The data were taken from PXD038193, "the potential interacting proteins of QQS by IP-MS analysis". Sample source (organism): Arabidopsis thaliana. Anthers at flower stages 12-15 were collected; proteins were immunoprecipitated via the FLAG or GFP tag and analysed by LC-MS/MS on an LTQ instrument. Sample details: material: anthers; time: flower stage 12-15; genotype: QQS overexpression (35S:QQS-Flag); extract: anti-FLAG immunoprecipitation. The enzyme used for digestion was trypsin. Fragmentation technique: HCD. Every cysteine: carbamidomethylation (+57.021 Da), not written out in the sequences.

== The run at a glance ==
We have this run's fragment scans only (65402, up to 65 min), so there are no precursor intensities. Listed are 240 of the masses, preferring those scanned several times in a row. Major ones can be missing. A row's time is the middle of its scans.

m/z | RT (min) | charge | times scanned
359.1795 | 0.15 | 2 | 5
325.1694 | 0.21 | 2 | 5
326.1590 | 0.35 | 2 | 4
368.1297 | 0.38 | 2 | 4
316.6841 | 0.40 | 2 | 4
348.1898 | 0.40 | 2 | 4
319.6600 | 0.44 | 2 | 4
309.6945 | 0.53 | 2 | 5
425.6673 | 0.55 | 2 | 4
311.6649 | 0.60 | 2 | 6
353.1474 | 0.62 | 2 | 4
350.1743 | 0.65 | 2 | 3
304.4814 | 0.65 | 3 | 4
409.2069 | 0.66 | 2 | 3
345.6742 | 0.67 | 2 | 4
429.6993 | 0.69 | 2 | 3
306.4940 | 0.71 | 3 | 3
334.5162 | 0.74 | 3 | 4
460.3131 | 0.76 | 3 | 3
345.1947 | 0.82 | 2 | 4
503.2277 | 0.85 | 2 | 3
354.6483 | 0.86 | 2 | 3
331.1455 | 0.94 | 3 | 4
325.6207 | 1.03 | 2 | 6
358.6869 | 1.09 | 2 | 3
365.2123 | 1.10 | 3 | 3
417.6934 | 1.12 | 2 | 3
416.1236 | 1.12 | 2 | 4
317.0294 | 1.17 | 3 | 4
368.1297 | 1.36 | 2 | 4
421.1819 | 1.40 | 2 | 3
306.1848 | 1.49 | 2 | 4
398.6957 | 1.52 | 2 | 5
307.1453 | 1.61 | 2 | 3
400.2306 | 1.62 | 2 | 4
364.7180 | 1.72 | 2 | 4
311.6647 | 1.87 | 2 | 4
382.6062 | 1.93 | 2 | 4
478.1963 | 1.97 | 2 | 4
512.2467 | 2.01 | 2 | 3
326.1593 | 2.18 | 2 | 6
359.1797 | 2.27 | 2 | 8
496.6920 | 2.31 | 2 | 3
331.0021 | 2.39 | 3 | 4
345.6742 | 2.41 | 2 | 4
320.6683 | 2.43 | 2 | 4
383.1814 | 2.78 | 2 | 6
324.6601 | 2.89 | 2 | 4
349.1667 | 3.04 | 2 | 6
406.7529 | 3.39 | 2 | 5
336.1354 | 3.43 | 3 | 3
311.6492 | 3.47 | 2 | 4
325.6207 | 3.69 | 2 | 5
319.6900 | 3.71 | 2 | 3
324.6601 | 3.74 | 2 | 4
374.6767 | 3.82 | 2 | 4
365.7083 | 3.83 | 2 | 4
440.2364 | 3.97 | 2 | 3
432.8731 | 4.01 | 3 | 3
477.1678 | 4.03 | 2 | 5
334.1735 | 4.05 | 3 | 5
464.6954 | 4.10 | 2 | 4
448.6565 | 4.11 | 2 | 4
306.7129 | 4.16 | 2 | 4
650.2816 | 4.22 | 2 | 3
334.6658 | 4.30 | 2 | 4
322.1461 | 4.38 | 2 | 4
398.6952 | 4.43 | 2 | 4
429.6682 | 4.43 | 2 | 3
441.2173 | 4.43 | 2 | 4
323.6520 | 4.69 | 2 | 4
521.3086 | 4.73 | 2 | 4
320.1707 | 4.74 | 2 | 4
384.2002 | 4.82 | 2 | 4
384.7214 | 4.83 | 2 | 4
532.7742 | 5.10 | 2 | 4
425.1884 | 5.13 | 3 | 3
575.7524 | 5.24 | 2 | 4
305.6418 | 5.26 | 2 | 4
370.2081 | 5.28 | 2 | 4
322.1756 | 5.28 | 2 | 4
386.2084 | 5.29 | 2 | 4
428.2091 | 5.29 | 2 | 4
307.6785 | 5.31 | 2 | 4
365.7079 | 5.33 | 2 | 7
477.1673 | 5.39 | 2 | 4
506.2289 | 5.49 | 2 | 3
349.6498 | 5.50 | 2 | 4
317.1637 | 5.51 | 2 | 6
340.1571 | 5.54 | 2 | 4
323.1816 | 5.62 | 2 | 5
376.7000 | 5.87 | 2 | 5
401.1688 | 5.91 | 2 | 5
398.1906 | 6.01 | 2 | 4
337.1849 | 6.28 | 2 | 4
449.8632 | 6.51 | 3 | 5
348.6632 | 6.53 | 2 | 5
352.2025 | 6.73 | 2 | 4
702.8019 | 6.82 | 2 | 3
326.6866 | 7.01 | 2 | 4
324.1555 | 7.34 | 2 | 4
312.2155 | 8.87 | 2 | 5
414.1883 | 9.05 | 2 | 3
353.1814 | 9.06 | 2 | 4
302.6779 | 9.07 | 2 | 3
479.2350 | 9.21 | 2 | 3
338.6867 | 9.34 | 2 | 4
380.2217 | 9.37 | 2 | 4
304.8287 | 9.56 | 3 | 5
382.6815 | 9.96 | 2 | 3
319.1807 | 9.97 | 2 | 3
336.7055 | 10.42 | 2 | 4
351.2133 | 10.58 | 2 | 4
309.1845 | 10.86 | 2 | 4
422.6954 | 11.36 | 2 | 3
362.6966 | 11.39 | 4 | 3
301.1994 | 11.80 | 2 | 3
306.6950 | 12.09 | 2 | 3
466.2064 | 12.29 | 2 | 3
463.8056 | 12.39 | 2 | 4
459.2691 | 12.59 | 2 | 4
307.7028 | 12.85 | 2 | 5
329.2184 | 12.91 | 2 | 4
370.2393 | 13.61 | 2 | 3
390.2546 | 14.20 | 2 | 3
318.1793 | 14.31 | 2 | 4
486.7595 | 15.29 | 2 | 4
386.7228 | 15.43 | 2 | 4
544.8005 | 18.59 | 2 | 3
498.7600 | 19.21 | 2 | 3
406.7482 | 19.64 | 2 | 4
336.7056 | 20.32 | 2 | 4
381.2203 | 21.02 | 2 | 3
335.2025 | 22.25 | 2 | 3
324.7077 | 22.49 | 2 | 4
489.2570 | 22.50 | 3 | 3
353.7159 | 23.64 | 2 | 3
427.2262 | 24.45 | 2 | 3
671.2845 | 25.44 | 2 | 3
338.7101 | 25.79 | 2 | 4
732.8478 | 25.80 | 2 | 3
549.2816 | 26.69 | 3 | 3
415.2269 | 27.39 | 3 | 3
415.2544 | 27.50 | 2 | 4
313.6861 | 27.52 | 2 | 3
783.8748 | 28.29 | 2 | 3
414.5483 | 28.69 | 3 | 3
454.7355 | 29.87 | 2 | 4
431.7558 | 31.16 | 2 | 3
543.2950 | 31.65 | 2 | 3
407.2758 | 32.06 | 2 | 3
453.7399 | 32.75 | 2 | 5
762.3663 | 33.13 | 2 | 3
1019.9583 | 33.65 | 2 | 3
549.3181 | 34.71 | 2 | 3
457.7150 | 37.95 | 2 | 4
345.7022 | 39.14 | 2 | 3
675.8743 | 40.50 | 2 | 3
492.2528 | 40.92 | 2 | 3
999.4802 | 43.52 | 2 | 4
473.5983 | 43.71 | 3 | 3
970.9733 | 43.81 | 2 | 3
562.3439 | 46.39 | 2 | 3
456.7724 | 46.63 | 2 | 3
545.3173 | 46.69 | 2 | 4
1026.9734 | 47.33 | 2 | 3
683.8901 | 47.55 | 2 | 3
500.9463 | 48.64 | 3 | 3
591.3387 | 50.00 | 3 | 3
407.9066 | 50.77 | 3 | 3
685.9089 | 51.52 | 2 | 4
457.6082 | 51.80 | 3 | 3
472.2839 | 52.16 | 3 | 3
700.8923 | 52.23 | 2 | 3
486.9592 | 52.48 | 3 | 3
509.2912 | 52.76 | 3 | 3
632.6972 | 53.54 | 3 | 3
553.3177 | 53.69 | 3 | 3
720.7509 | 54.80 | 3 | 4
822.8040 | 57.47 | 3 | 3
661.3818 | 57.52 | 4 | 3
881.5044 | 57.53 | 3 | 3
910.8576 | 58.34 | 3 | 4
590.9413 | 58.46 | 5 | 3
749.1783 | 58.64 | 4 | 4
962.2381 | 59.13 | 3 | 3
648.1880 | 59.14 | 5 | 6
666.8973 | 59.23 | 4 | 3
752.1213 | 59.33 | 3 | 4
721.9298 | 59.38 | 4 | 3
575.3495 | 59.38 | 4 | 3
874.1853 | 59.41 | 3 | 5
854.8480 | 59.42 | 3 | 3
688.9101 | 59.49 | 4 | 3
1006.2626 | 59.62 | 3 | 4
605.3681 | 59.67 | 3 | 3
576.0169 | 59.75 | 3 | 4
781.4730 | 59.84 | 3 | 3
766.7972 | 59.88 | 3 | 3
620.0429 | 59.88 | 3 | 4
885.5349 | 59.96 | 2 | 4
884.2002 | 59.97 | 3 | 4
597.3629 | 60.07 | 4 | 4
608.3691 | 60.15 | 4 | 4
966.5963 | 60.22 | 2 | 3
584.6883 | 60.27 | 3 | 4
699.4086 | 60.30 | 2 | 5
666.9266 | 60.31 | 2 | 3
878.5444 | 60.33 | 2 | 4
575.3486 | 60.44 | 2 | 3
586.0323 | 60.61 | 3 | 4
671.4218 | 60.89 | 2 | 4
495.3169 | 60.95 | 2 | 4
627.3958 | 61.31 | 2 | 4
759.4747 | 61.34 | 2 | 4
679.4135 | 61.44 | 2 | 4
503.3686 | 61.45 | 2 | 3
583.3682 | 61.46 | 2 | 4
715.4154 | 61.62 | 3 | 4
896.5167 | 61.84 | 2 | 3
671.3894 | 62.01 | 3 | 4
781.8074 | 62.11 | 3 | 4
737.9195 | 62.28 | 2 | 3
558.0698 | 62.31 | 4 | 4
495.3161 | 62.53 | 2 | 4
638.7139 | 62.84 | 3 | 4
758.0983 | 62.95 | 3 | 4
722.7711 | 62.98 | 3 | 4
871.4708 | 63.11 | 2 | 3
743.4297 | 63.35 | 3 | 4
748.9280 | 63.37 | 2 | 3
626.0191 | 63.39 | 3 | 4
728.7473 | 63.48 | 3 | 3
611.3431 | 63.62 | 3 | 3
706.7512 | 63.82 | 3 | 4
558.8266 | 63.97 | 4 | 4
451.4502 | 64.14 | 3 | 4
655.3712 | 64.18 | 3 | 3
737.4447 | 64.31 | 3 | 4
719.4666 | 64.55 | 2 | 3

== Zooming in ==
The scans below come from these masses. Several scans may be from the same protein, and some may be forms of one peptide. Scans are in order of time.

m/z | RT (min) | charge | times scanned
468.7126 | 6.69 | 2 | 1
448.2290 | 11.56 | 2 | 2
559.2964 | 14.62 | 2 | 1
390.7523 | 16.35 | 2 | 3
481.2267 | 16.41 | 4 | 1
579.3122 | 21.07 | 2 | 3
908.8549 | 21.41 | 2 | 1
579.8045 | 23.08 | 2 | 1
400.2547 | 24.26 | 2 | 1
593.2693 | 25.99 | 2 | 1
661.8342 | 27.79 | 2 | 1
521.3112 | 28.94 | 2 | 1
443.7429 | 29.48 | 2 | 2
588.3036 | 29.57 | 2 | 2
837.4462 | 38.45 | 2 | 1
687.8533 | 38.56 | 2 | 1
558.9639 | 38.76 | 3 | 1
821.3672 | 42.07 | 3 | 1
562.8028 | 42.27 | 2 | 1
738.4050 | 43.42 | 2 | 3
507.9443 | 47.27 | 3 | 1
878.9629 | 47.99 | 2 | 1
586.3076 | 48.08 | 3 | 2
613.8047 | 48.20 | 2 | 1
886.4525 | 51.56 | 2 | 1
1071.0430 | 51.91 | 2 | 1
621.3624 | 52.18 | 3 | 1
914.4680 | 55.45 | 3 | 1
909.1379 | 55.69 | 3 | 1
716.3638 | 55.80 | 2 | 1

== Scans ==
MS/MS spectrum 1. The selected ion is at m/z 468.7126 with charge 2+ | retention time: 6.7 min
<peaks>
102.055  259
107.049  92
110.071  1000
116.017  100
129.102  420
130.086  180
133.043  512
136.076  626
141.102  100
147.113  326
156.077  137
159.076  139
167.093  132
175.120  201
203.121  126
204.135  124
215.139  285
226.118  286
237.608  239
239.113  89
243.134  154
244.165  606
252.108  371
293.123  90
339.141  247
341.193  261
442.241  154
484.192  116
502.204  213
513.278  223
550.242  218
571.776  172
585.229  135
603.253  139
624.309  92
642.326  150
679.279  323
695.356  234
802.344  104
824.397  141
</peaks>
Candidates:
1. TGVECTNR 80%
Source protein: Leucine-rich repeat protein FLOR 1 (FLR1, Q9LH52), if the peptide is right
Ions assigned: [(102.055, "immonium E"), (133.043, "immonium C(cam)"), (159.076, "b2"), (175.120, "y1"), (550.242, "y4"), (679.279, "y5")]

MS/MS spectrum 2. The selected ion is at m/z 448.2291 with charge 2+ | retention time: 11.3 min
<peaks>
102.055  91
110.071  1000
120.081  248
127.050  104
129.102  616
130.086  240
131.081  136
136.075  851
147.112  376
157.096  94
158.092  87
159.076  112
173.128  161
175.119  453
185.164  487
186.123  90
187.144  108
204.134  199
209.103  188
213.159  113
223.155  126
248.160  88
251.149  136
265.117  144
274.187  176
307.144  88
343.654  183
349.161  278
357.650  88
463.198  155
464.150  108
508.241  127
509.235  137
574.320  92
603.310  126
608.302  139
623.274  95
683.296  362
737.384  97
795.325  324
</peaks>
Candidates:
1. ASYENIAK 90%
Source protein: Rac-like GTP-binding protein ARAC4 (ARAC4, Q38919)
Ions assigned: [(102.055, "immonium E"), (129.102, "y1-H2O"), (130.086, "y1-NH3"), (131.081, "a2"), (136.075, "immonium Y"), (147.112, "y1"), (159.076, "b2"), (574.320, "y5"), (737.384, "y6")]

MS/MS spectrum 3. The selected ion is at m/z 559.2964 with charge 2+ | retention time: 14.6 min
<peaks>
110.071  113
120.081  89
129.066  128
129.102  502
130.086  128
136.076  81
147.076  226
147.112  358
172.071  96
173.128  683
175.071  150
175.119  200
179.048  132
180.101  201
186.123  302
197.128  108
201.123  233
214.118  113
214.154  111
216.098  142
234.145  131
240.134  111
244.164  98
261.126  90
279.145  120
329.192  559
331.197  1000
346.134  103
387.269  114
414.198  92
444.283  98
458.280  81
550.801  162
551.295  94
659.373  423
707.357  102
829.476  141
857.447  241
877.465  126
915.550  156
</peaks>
Candidates:
1. SSNGLSQIPSK 99%
Source protein: IAA-amino acid hydrolase ILR1-like 4 (ILL4, O04373)
Ions assigned: [(129.102, "y1-H2O"), (130.086, "y1-NH3"), (147.076, "a2"), (147.112, "y1"), (175.071, "b2"), (234.145, "y2"), (331.197, "y3"), (346.134, "b4"), (444.283, "y4"), (659.373, "y6"), (829.476, "y8")]

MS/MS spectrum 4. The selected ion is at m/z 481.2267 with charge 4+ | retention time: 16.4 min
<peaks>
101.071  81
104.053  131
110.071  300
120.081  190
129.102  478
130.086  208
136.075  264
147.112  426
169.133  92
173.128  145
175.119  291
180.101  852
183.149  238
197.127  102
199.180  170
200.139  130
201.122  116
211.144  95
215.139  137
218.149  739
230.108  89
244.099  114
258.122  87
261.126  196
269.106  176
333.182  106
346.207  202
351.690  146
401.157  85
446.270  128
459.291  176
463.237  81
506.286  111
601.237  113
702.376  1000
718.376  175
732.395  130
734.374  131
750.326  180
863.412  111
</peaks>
Candidates:
1. MHACGHDAHTTMLLGAAK 70%
2. MHACGHDGHVTM(ox)LLGAAK 15%
More than one sequence is compatible with the scan.
Source protein: IAA-amino acid hydrolase ILR1-like 4 (ILL4, O04373) (or a close relative), if the peptide is right
Ions assigned for the first candidate: [(104.053, "immonium M"), (110.071, "immonium H"), (129.102, "y1-H2O"), (130.086, "y1-NH3"), (147.112, "y1"), (200.139, "y2-H2O"), (201.122, "y2-NH3"), (218.149, "y2"), (269.106, "b2"), (346.207, "y4"), (459.291, "y5"), (601.237, "b11-H2O++")]

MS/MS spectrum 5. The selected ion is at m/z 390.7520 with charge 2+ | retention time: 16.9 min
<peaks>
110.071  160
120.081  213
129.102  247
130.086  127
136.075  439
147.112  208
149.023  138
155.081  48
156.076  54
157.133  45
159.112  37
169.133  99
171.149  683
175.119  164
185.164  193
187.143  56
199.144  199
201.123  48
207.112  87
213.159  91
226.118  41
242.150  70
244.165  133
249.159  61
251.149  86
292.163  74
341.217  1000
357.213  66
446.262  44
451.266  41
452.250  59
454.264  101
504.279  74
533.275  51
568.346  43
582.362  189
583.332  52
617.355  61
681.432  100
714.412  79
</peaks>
Candidates:
1. VVLQPPK 90%
Source protein: Rac-like GTP-binding protein ARAC4 (ARAC4, Q38919) (or a close relative)
Ions assigned: [(129.102, "y1-H2O"), (130.086, "y1-NH3"), (147.112, "y1"), (171.149, "a2"), (185.164, "VL-CO internal"), (199.144, "b2"), (213.159, "VL internal"), (226.118, "QP internal"), (242.150, "LQ internal"), (244.165, "y2"), (341.217, "y3"), (451.266, "y4-H2O"), (452.250, "y4-NH3"), (582.362, "y5"), (681.432, "y6")]

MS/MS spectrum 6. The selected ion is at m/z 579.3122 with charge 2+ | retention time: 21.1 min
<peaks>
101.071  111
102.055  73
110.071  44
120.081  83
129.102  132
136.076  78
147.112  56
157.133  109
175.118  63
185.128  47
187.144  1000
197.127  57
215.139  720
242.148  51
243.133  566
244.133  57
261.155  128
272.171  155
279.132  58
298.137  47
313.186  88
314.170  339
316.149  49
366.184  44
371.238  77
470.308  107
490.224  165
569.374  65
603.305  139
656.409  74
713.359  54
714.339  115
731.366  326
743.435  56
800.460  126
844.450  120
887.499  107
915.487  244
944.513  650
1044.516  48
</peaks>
Candidates:
1. LEAIQINDNK 99%
Source protein: Leucine-rich repeat protein FLOR 1 (FLR1, Q9LH52)
Ions assigned: [(101.071, "immonium Q"), (102.055, "immonium E"), (129.102, "y1-H2O"), (147.112, "y1"), (157.133, "AI-CO internal"), (185.128, "AI internal"), (215.139, "a2"), (242.148, "IQ internal"), (243.133, "b2"), (261.155, "y2"), (313.186, "AIQ internal"), (314.170, "b3"), (366.184, "y6++"), (490.224, "y4"), (603.305, "y5"), (713.359, "y6-H2O"), (714.339, "y6-NH3"), (731.366, "y6"), (844.450, "y7"), (915.487, "y8")]

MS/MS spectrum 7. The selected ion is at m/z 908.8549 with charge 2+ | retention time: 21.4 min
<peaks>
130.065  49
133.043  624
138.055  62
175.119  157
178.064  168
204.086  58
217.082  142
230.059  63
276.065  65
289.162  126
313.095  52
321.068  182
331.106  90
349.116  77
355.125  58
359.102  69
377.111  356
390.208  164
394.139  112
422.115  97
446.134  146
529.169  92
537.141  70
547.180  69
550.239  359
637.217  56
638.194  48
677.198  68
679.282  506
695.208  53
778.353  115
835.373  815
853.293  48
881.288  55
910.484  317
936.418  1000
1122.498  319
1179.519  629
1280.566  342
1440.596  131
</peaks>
Candidates:
1. TDCCTGWTGVECTNR 99%
Source protein: Leucine-rich repeat protein FLOR 1 (FLR1, Q9LH52)
Ions assigned: [(133.043, "immonium C(cam)"), (175.119, "y1"), (217.082, "b2"), (276.065, "DC internal"), (289.162, "y2"), (321.068, "CC internal"), (349.116, "a3"), (359.102, "b3-H2O"), (377.111, "b3"), (390.208, "y3"), (422.115, "CCT internal"), (537.141, "b4"), (550.239, "y4"), (638.194, "b5"), (677.198, "b6-H2O"), (679.282, "y5"), (695.208, "b6"), (778.353, "y6"), (835.373, "y7"), (853.293, "a7"), (881.288, "b7"), (936.418, "y8"), (1122.498, "y9"), (1179.519, "y10"), (1280.566, "y11"), (1440.596, "y12")]

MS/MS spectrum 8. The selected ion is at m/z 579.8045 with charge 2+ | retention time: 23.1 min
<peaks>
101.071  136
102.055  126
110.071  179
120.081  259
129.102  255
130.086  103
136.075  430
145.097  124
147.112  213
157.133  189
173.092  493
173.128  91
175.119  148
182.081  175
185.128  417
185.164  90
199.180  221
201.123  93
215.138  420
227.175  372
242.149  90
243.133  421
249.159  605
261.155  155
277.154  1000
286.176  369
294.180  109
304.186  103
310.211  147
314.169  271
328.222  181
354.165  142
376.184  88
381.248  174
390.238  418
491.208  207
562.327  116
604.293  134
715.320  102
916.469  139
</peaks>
Against scan 6, the neutral mass is about 0.98 Da heavier. Recurring here: that scan's b2, b3, y1 and y2. Moved by the same mass: scan 6's y4 to 491.208, y5 to 604.293, y8 to 916.469.
Candidates:
1. LEAIQIN(deam)DNK 98%
Source protein: Leucine-rich repeat protein FLOR 1 (FLR1, Q9LH52)
Ions assigned: [(101.071, "immonium Q"), (102.055, "immonium E"), (129.102, "y1-H2O"), (130.086, "y1-NH3"), (147.112, "y1"), (215.138, "a2"), (243.133, "b2"), (261.155, "y2"), (286.176, "a3"), (314.169, "b3"), (376.184, "y3"), (491.208, "y4"), (604.293, "y5"), (715.320, "y6-NH3"), (916.469, "y8")]

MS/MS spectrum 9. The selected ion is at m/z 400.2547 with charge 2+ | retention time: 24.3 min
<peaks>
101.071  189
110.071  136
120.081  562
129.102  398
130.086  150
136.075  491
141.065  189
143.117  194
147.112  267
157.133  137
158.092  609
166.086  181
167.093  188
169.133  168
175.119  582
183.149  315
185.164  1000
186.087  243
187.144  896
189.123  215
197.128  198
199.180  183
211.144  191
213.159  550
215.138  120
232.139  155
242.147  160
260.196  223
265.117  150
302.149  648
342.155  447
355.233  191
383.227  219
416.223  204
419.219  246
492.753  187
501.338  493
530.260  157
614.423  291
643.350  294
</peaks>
Candidates:
1. NALLQIK 98%
Source protein: Leucine-rich repeat protein FLOR 1 (FLR1, Q9LH52)
Ions assigned: [(101.071, "immonium Q"), (129.102, "y1-H2O"), (130.086, "y1-NH3"), (147.112, "y1"), (158.092, "a2"), (186.087, "b2"), (260.196, "y2"), (501.338, "y4"), (614.423, "y5")]

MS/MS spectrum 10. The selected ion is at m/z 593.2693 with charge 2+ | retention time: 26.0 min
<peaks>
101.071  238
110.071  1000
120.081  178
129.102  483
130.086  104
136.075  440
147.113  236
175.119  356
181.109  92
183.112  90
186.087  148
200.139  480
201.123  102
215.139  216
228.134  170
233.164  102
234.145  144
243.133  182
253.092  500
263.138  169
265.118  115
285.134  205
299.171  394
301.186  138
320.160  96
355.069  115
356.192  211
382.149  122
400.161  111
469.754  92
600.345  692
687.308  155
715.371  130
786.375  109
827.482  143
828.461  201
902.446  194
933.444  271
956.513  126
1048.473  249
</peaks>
Candidates:
1. HDFVFYSDR 99%
Source protein: Uridine/cytidine kinase UKL1, chloroplastic (UKL1, Q9FKS0) (or a close relative)
Ions assigned: [(110.071, "immonium H"), (120.081, "immonium F"), (136.075, "immonium Y"), (175.119, "y1"), (253.092, "b2"), (382.149, "b3-H2O"), (400.161, "b3"), (687.308, "y5"), (786.375, "y6"), (933.444, "y7"), (1048.473, "y8")]

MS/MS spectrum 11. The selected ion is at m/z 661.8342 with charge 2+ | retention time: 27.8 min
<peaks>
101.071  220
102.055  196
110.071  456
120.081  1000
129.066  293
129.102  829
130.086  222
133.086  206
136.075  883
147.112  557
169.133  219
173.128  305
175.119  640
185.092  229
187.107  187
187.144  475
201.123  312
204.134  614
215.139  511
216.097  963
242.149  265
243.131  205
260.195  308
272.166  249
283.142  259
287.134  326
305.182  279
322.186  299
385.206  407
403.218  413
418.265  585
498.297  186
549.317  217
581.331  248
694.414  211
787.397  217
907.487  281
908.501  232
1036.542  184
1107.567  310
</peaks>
Candidates: unidentified

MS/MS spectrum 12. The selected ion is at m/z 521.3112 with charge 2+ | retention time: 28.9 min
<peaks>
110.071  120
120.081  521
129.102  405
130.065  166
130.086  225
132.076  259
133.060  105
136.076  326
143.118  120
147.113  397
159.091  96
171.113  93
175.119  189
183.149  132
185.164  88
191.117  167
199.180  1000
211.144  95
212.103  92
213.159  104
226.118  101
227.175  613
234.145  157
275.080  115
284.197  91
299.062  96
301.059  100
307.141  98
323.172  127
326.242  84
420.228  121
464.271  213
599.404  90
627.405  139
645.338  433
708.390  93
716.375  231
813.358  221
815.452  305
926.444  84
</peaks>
Candidates:
1. ILVAPQLCK 99%
Source protein: Chlorophyllase-1 (CLH1, O22527)
Ions assigned: [(129.102, "y1-H2O"), (130.086, "y1-NH3"), (143.118, "VA-CO internal"), (147.113, "y1"), (171.113, "VA internal"), (185.164, "LV-CO internal"), (199.180, "a2"), (213.159, "LV internal"), (226.118, "PQ internal"), (227.175, "b2"), (284.197, "LVA internal"), (307.141, "y2"), (323.172, "y5++"), (326.242, "b3"), (420.228, "y3"), (645.338, "y5"), (716.375, "y6")]

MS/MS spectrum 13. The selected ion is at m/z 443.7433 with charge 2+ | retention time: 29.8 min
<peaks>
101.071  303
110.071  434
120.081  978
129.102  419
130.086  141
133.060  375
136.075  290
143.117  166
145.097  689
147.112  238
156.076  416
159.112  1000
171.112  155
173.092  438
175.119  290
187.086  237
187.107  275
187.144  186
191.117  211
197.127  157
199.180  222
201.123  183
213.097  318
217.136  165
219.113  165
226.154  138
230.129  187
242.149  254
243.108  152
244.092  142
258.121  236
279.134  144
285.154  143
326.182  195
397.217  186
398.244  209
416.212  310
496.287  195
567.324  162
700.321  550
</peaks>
Candidates:
1. TAFAVALGH 99%
Source protein: Chlorophyllase-1 (CLH1, O22527)
Ions assigned: [(110.071, "immonium H"), (120.081, "immonium F"), (145.097, "a2"), (156.076, "y1"), (173.092, "b2"), (213.097, "y2"), (242.149, "AVA internal"), (326.182, "y3"), (397.217, "y4"), (496.287, "y5"), (567.324, "y6")]

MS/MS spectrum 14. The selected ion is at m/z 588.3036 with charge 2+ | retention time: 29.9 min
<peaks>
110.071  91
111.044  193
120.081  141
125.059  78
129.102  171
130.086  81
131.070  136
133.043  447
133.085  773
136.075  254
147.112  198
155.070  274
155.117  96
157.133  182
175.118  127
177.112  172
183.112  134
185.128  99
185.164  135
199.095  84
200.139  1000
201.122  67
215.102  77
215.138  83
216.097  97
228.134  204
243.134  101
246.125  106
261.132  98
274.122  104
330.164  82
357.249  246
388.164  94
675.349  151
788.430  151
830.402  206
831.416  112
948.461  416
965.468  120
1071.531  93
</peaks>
Candidates:
1. NICLCGTPLK 85%
Source protein: Leucine-rich repeat protein FLOR 1 (FLR1, Q9LH52)
Ions assigned: [(129.102, "y1-H2O"), (130.086, "y1-NH3"), (133.043, "immonium C(cam)"), (147.112, "y1"), (200.139, "a2"), (228.134, "b2"), (357.249, "y3"), (388.164, "b3"), (675.349, "y6"), (788.430, "y7"), (948.461, "y8")]

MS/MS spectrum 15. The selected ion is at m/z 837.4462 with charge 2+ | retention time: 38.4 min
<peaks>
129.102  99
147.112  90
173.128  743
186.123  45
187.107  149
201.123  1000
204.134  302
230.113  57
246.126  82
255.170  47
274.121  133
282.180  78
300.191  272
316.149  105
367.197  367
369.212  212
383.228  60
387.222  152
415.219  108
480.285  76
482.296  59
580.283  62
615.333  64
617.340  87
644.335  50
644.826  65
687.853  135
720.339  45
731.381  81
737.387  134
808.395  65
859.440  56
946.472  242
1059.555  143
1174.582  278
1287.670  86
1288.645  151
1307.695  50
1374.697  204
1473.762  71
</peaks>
Candidates:
1. SIVSLDLSQNHIYGK 99%
Source protein: Leucine-rich repeat protein FLOR 1 (FLR1, Q9LH52)
Ions assigned: [(129.102, "y1-H2O"), (147.112, "y1"), (173.128, "a2"), (186.123, "y2-H2O"), (187.107, "y2-NH3"), (201.123, "b2"), (204.134, "y2"), (282.180, "b3-H2O"), (300.191, "b3"), (316.149, "SLD internal"), (367.197, "y3"), (369.212, "b4-H2O"), (387.222, "b4"), (415.219, "VSLD internal"), (480.285, "y4"), (482.296, "b5-H2O"), (615.333, "b6"), (617.340, "y5"), (644.335, "y11++"), (687.853, "y12++"), (731.381, "y6"), (737.387, "y13++"), (859.440, "y7"), (946.472, "y8"), (1059.555, "y9"), (1174.582, "y10"), (1287.670, "y11"), (1307.695, "b12"), (1374.697, "y12"), (1473.762, "y13")]

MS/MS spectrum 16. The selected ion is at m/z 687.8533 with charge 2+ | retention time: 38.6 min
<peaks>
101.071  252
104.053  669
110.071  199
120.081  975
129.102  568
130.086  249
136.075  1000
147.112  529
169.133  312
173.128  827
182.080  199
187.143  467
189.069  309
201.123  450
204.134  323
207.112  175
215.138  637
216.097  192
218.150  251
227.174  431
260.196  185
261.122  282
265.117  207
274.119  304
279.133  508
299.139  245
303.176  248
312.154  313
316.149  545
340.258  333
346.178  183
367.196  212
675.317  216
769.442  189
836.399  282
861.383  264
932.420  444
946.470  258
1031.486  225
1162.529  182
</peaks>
Compared with scan 15, the neutral mass is about 299.19 Da lighter. The peaks in common include that scan's b2, y1, y2, y3 and y8. Moved by the same mass: that scan's b6 to 316.149 (b3 here).
Candidates:
1. SLDLSQNHIYGK 99%
Source protein: Leucine-rich repeat protein FLOR 1 (FLR1, Q9LH52)
Ions assigned: [(101.071, "immonium Q"), (110.071, "immonium H"), (129.102, "y1-H2O"), (130.086, "y1-NH3"), (136.075, "immonium Y"), (147.112, "y1"), (173.128, "a2"), (201.123, "b2"), (204.134, "y2"), (316.149, "b3"), (367.196, "y3"), (946.470, "y8")]

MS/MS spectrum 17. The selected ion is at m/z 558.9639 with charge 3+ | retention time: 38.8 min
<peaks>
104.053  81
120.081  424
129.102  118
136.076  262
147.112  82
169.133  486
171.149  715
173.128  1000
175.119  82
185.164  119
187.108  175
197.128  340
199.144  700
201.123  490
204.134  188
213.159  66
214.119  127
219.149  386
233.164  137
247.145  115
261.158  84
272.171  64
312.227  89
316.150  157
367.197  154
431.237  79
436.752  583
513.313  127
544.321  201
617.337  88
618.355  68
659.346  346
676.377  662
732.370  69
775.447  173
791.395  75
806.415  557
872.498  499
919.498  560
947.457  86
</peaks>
Relative to scan 15, the neutral mass is about 0.99 Da heavier. The peaks in common include scan 15's b2, y1, y2, y3 and y5. Moved by the same mass: scan 15's y6 to 732.370, y8 to 947.457.
Candidates:
1. SIVSLDLSQN(deam)HIYGK 95%
Source protein: Leucine-rich repeat protein FLOR 1 (FLR1, Q9LH52)
Ions assigned: [(129.102, "y1-H2O"), (136.076, "immonium Y"), (147.112, "y1"), (173.128, "a2"), (187.108, "y2-NH3"), (201.123, "b2"), (204.134, "y2"), (316.150, "SLD internal"), (367.197, "y3"), (617.337, "y5"), (732.370, "y6"), (947.457, "y8")]

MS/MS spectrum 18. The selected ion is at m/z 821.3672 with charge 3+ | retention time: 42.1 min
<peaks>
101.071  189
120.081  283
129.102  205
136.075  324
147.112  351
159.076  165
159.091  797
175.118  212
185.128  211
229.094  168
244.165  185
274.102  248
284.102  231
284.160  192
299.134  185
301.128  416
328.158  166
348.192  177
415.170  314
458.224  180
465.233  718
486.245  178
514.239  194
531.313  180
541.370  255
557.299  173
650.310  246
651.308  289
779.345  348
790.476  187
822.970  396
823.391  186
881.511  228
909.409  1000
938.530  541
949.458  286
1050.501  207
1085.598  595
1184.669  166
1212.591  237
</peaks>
Candidates:
1. WNNVMPPCAPTDLNHEEFYK 90%
Source protein: Chlorophyllase-1 (CLH1, O22527)
Ions assigned: [(120.081, "immonium F"), (129.102, "y1-H2O"), (136.075, "immonium Y"), (147.112, "y1"), (159.091, "immonium W"), (284.102, "b2-NH3"), (301.128, "b2"), (328.158, "NNV internal"), (415.170, "b3"), (486.245, "a4"), (514.239, "b4"), (909.409, "y15++")]
Probable second peptide in the scan: LASGEVFGPDQPIALK, 2+, precursor 821.45. Ions: b2 185.128, b5 458.224, y5 541.370, y8 881.511, y9 938.530, y10 1085.598, y11 1184.669

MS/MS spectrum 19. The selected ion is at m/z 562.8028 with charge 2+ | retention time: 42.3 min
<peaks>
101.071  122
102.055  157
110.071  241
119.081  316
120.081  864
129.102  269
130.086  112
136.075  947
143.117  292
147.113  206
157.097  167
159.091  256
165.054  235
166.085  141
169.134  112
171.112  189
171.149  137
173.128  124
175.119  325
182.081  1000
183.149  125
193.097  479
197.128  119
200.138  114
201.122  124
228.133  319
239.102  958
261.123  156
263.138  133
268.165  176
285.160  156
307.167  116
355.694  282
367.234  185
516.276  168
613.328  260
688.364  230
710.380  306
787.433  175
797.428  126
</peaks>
Candidates:
1. YPVAVTGVVGY 99%
Source protein: IAA-amino acid hydrolase ILR1-like 4 (ILL4, O04373)
Ions assigned: [(136.075, "immonium Y"), (182.081, "y1"), (239.102, "y2"), (261.123, "b2"), (268.165, "PVA internal"), (367.234, "PVAV internal"), (613.328, "b6-H2O"), (688.364, "b7"), (787.433, "b8")]

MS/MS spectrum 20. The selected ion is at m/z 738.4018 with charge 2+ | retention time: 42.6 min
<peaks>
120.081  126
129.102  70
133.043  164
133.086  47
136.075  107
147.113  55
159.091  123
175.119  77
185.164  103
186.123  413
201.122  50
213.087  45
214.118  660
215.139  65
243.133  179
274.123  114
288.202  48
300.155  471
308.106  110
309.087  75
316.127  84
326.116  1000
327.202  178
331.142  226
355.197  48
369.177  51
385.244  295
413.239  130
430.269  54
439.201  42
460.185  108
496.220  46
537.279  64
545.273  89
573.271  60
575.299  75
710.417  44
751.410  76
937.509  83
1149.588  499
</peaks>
Candidates:
1. NVIPDSVTIGGTFR 70%
Source protein: IAA-amino acid hydrolase ILR1-like 4 (ILL4, O04373) (or a close relative), if the peptide is right
Ions assigned: [(120.081, "immonium F"), (175.119, "y1"), (186.123, "a2"), (214.118, "b2"), (327.202, "b3"), (537.279, "y5"), (575.299, "y11++"), (751.410, "y7"), (937.509, "y9"), (1149.588, "y11")]

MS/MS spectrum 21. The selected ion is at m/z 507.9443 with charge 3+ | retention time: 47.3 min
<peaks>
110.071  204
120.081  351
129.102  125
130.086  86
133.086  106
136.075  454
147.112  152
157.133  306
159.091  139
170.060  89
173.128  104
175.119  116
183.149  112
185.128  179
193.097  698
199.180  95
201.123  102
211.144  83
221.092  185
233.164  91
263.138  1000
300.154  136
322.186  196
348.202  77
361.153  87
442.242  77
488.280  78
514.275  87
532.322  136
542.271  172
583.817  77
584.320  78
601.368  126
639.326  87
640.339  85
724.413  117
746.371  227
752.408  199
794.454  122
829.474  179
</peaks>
Candidates:
1. ALGNPPLLSSWNPR 70%
Source protein: Leucine-rich repeat protein FLOR 1 (FLR1, Q9LH52), if the peptide is right
Ions assigned: [(157.133, "a2"), (159.091, "immonium W"), (175.119, "y1"), (185.128, "b2"), (583.817, "y10++"), (584.320, "y10++ isotope"), (746.371, "y6")]

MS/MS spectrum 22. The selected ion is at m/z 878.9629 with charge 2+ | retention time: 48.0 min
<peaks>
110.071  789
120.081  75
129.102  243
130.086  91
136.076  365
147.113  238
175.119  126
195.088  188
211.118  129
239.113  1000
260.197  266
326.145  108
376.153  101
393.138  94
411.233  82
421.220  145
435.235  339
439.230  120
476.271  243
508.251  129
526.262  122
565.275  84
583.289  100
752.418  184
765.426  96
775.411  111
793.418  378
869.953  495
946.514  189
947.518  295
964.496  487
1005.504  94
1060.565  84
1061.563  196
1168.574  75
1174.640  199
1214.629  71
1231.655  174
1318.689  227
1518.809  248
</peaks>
Candidates:
1. HTSLSGPIPDYISELK 99%
Source protein: Leucine-rich repeat protein FLOR 1 (FLR1, Q9LH52)
Ions assigned: [(110.071, "immonium H"), (129.102, "y1-H2O"), (130.086, "y1-NH3"), (136.076, "immonium Y"), (147.113, "y1"), (211.118, "a2"), (239.113, "b2"), (260.197, "y2"), (326.145, "b3"), (376.153, "PDY internal"), (411.233, "a4"), (421.220, "b4-H2O"), (439.230, "b4"), (476.271, "y4"), (508.251, "b5-H2O"), (526.262, "b5"), (565.275, "b6-H2O"), (583.289, "b6"), (752.418, "y6"), (765.426, "a8"), (775.411, "b8-H2O"), (793.418, "b8"), (869.953, "precursor-H2O++"), (964.496, "y8"), (1005.504, "b10"), (1060.565, "y9-NH3"), (1168.574, "b11"), (1174.640, "y10"), (1214.629, "y11-NH3"), (1231.655, "y11"), (1318.689, "y12"), (1518.809, "y14")]

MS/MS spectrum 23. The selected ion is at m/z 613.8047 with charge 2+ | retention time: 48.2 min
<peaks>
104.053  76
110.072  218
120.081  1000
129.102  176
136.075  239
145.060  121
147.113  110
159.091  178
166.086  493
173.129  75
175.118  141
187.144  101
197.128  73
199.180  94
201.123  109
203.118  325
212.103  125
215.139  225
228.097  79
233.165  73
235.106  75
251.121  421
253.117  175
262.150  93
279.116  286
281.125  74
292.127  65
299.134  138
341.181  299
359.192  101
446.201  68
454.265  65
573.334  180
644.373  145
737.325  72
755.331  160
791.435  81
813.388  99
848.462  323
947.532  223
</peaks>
Candidates:
1. LTGSIPNSFGSF 90%
Source protein: Leucine-rich repeat protein FLOR 1 (FLR1, Q9LH52)
Ions assigned: [(120.081, "immonium F"), (145.060, "GS internal"), (166.086, "y1"), (173.129, "SI-CO internal"), (187.144, "a2"), (197.128, "b2-H2O"), (201.123, "SI internal"), (212.103, "PN internal"), (215.139, "b2"), (235.106, "y2-H2O"), (253.117, "y2"), (281.125, "PNS-H2O internal"), (292.127, "y3-H2O"), (299.134, "PNS internal"), (341.181, "b4-H2O"), (359.192, "b4"), (446.201, "PNSF internal"), (454.265, "b5-H2O"), (737.325, "y7-H2O"), (755.331, "y7")]

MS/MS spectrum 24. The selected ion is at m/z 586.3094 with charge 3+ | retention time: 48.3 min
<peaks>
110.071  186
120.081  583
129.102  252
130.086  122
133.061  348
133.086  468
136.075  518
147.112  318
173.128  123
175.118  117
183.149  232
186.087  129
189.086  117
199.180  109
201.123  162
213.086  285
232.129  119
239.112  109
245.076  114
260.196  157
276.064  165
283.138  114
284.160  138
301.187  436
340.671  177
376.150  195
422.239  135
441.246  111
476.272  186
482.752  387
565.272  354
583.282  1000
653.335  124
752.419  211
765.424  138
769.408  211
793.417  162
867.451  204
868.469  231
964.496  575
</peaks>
The same neutral mass as scan 22, at another charge and at about the same time. The peaks in common include scan 22's b2, b6, b8, y1, y2, y4, y6 and y8.
Candidates:
1. HTSLSGPIPDYISELK 99%
Source protein: Leucine-rich repeat protein FLOR 1 (FLR1, Q9LH52)
Ions assigned: [(110.071, "immonium H"), (129.102, "y1-H2O"), (130.086, "y1-NH3"), (136.075, "immonium Y"), (147.112, "y1"), (173.128, "SL-CO internal"), (189.086, "TS internal"), (201.123, "SL internal"), (213.086, "PD internal"), (239.112, "b2"), (260.196, "y2"), (283.138, "b6-H2O++"), (340.671, "b7++"), (376.150, "PDY internal"), (476.272, "y4"), (482.752, "y8++"), (565.272, "b6-H2O"), (583.282, "b6"), (752.419, "y6"), (765.424, "a8"), (793.417, "b8"), (867.451, "y7"), (964.496, "y8")]

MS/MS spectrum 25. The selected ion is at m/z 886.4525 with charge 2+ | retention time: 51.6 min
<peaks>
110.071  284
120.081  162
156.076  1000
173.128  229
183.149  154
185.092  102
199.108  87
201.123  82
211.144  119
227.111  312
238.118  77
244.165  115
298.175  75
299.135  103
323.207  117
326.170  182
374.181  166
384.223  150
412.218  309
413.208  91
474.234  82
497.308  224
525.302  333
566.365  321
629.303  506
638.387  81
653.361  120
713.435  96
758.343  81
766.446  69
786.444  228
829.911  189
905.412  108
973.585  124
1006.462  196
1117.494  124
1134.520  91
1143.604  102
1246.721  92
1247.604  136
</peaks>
Candidates:
1. IPSGGLLQTFEPSAFAH 99%
Source protein: Leucine-rich repeat protein FLOR 1 (FLR1, Q9LH52)
Ions assigned: [(110.071, "immonium H"), (120.081, "immonium F"), (156.076, "y1"), (183.149, "a2"), (185.092, "PS internal"), (211.144, "b2"), (227.111, "y2"), (298.175, "b3"), (299.135, "PSGG internal"), (374.181, "y3"), (384.223, "a5"), (412.218, "b5"), (474.234, "PSAFA internal"), (497.308, "a6"), (525.302, "b6"), (629.303, "y6"), (638.387, "b7"), (758.343, "y7"), (766.446, "b8"), (829.911, "y16++"), (905.412, "y8"), (1006.462, "y9"), (1117.494, "y10-NH3"), (1134.520, "y10"), (1143.604, "b11"), (1247.604, "y11")]

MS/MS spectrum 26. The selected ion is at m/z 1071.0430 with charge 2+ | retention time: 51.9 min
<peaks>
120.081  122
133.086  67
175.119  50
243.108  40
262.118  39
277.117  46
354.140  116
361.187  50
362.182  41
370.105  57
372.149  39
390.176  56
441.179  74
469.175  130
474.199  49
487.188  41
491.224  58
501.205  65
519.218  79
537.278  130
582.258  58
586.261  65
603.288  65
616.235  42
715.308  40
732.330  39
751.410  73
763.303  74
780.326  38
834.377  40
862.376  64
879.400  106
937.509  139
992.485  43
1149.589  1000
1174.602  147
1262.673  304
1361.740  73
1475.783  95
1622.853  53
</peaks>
Candidates:
1. FEGGGAFNVIPDSVTIGGTFR 99%
Source protein: IAA-amino acid hydrolase ILR1-like 4 (ILL4, O04373)
Ions assigned: [(120.081, "immonium F"), (175.119, "y1"), (243.108, "GGGA internal"), (262.118, "FN internal"), (277.117, "b2"), (361.187, "FNV internal"), (390.176, "GAFN internal"), (491.224, "a6"), (501.205, "b6-H2O"), (519.218, "b6"), (537.278, "y5"), (751.410, "y7"), (763.303, "b8-NH3"), (780.326, "b8"), (862.376, "b9-NH3"), (879.400, "b9"), (937.509, "y9"), (992.485, "b10"), (1149.589, "y11"), (1262.673, "y12"), (1361.740, "y13"), (1475.783, "y14"), (1622.853, "y15")]

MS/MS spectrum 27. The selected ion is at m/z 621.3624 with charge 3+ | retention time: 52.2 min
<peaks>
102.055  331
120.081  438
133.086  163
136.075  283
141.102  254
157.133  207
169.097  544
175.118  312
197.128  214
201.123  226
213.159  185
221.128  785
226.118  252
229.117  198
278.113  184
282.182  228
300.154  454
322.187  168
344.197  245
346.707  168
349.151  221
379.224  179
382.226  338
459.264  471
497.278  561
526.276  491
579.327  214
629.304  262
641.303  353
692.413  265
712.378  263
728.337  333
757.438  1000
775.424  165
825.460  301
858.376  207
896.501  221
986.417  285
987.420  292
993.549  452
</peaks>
Candidates:
1. HAIVSAIAATAVPALVMAR 90%
Source protein: Large ribosomal subunit protein uL4y (RPL4D, P49691) (or a close relative)
Ions assigned: [(175.118, "y1"), (282.182, "PAL internal"), (322.187, "b3"), (344.197, "LVM internal"), (346.707, "b7++"), (379.224, "y7++"), (382.226, "b8++"), (459.264, "b10-H2O++"), (579.327, "b6"), (692.413, "b7"), (757.438, "y7")]

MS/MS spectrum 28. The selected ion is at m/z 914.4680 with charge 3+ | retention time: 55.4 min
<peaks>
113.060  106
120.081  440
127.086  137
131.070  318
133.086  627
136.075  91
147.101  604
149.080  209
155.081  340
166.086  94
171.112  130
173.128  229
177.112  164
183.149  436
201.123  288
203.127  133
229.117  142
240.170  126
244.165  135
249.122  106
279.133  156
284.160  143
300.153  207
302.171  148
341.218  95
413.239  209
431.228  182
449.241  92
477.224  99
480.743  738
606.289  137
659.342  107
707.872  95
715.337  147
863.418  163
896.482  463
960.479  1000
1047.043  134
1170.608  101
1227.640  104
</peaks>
Candidates:
1. SLTFLDLSFNQFTGPIPGSLSQM(ox)PK 90%
Source protein: Leucine-rich repeat protein FLOR 1 (FLR1, Q9LH52)
Ions assigned: [(120.081, "immonium F"), (127.086, "GP-CO internal"), (155.081, "GP internal"), (173.128, "a2"), (201.123, "b2"), (229.117, "LD internal"), (244.165, "y2"), (249.122, "TF internal"), (284.160, "b3-H2O"), (302.171, "b3"), (431.228, "b4-H2O"), (449.241, "b4"), (480.743, "y9++"), (606.289, "y5"), (659.342, "b6-H2O"), (863.418, "y8"), (896.482, "y9-CH4SO"), (960.479, "y9"), (1170.608, "y11"), (1227.640, "y12")]

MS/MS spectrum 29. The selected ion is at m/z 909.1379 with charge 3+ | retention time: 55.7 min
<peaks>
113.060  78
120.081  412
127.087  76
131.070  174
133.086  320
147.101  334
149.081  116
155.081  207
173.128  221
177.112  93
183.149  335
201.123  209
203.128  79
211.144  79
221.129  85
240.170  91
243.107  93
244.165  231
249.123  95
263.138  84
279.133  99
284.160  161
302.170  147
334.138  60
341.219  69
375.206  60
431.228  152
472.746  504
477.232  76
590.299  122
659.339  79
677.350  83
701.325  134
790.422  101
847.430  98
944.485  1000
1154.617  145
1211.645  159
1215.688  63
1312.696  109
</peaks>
Against scan 28, the neutral mass is about 15.99 Da lighter. The peaks in common include that scan's b2, b3 and y2. Shifted by that mass, divided by the ion's charge: that scan's y5 to 590.299, y8 to 847.430, y9 to 944.485, y9++ to 472.746, y11 to 1154.617.
Candidates:
1. SLTFLDLSFNQFTGPIPGSLSQMPK 99%
Source protein: Leucine-rich repeat protein FLOR 1 (FLR1, Q9LH52)
Ions assigned: [(120.081, "immonium F"), (127.087, "GP-CO internal"), (155.081, "GP internal"), (173.128, "a2"), (183.149, "PI-CO internal"), (201.123, "b2"), (211.144, "PI internal"), (221.129, "TF-CO internal"), (243.107, "NQ internal"), (244.165, "y2"), (249.123, "TF internal"), (284.160, "b3-H2O"), (302.170, "b3"), (375.206, "y3"), (431.228, "b4-H2O"), (472.746, "y9++"), (477.232, "TFLD internal"), (590.299, "y5"), (659.339, "b6-H2O"), (677.350, "b6"), (790.422, "b7"), (847.430, "y8"), (944.485, "y9"), (1154.617, "y11"), (1211.645, "y12"), (1312.696, "y13")]

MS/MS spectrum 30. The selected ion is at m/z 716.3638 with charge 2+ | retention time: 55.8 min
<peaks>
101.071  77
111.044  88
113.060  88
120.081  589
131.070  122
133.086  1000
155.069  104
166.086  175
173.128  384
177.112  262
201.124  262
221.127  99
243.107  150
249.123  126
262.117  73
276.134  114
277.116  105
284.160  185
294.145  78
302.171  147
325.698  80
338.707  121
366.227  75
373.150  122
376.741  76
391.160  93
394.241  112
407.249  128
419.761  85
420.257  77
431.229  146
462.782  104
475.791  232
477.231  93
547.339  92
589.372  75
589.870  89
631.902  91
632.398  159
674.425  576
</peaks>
Candidates:
1. SLTFLDLSFNQF 80%
Source protein: Leucine-rich repeat protein FLOR 1 (FLR1, Q9LH52), if the peptide is right
Ions assigned: [(101.071, "immonium Q"), (120.081, "immonium F"), (166.086, "y1"), (173.128, "a2"), (201.124, "b2"), (276.134, "y2-H2O"), (277.116, "y2-NH3"), (284.160, "b3-H2O"), (294.145, "y2"), (302.171, "b3"), (391.160, "y3-NH3"), (431.229, "b4-H2O"), (477.231, "TFLD internal")]

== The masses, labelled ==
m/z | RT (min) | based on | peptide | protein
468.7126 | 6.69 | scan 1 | TGVECTNR (uncertain) | FLR1, if the peptide is right
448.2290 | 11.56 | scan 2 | ASYENIAK | ARAC4
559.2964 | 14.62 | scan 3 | SSNGLSQIPSK | ILL4
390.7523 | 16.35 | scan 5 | VVLQPPK | ARAC4 (or a close relative)
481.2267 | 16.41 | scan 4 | MHACGHDAHTTMLLGAAK (uncertain) | ILL4 (or a close relative), if the peptide is right
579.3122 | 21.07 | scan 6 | LEAIQINDNK | FLR1
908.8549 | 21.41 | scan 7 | TDCCTGWTGVECTNR | FLR1
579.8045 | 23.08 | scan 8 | LEAIQIN(deam)DNK | FLR1
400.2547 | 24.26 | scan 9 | NALLQIK | FLR1
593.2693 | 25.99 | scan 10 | HDFVFYSDR | UKL1 (or a close relative)
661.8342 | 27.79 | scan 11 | unassigned | -
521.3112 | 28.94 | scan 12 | ILVAPQLCK | CLH1
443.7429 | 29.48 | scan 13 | TAFAVALGH | CLH1
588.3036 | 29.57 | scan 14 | NICLCGTPLK | FLR1
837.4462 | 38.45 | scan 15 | SIVSLDLSQNHIYGK | FLR1
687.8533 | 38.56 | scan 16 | SLDLSQNHIYGK | FLR1
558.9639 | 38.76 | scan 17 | SIVSLDLSQN(deam)HIYGK | FLR1
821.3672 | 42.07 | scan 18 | WNNVMPPCAPTDLNHEEFYK | CLH1
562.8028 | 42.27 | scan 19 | YPVAVTGVVGY | ILL4
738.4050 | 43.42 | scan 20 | NVIPDSVTIGGTFR (uncertain) | ILL4 (or a close relative), if the peptide is right
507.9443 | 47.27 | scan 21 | ALGNPPLLSSWNPR (uncertain) | FLR1, if the peptide is right
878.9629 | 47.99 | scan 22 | HTSLSGPIPDYISELK | FLR1
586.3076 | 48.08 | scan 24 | HTSLSGPIPDYISELK | FLR1
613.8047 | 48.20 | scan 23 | LTGSIPNSFGSF | FLR1
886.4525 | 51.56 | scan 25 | IPSGGLLQTFEPSAFAH | FLR1
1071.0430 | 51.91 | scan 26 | FEGGGAFNVIPDSVTIGGTFR | ILL4
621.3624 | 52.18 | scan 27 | HAIVSAIAATAVPALVMAR | RPL4D (or a close relative)
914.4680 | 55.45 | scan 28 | SLTFLDLSFNQFTGPIPGSLSQM(ox)PK | FLR1
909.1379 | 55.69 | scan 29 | SLTFLDLSFNQFTGPIPGSLSQMPK | FLR1
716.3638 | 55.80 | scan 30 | SLTFLDLSFNQF (uncertain) | FLR1, if the peptide is right

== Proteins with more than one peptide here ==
- Scans 2 and 5: 2 peptides of Rac-like GTP-binding protein ARAC4 (ARAC4, Q38919). These scans cover residues 90-97 and 175-181 of its 195 residues. 1 of the peptides could also come from a close relative.
- Scans 3, 19 and 26: 3 peptides of IAA-amino acid hydrolase ILR1-like 4 (ILL4, O04373). These scans cover residues 24-34, 85-95 and 270-290 of its 440 residues. Scans 4 and 20 may belong here too.
- Scans 6, 7, 8, 9, 14, 15, 16, 17, 22, 23, 24, 25, 28 and 29: 10 peptides of Leucine-rich repeat protein FLOR 1 (FLR1, Q9LH52). These scans cover residues 30-36, 52-66, 124-186, 259-273 and 297-323 of its 325 residues. Scans 1, 21 and 30 may belong here too.
- Scans 12, 13 and 18: 3 peptides of Chlorophyllase-1 (CLH1, O22527). These scans cover residues 85-93, 143-151 and 208-227 of its 324 residues.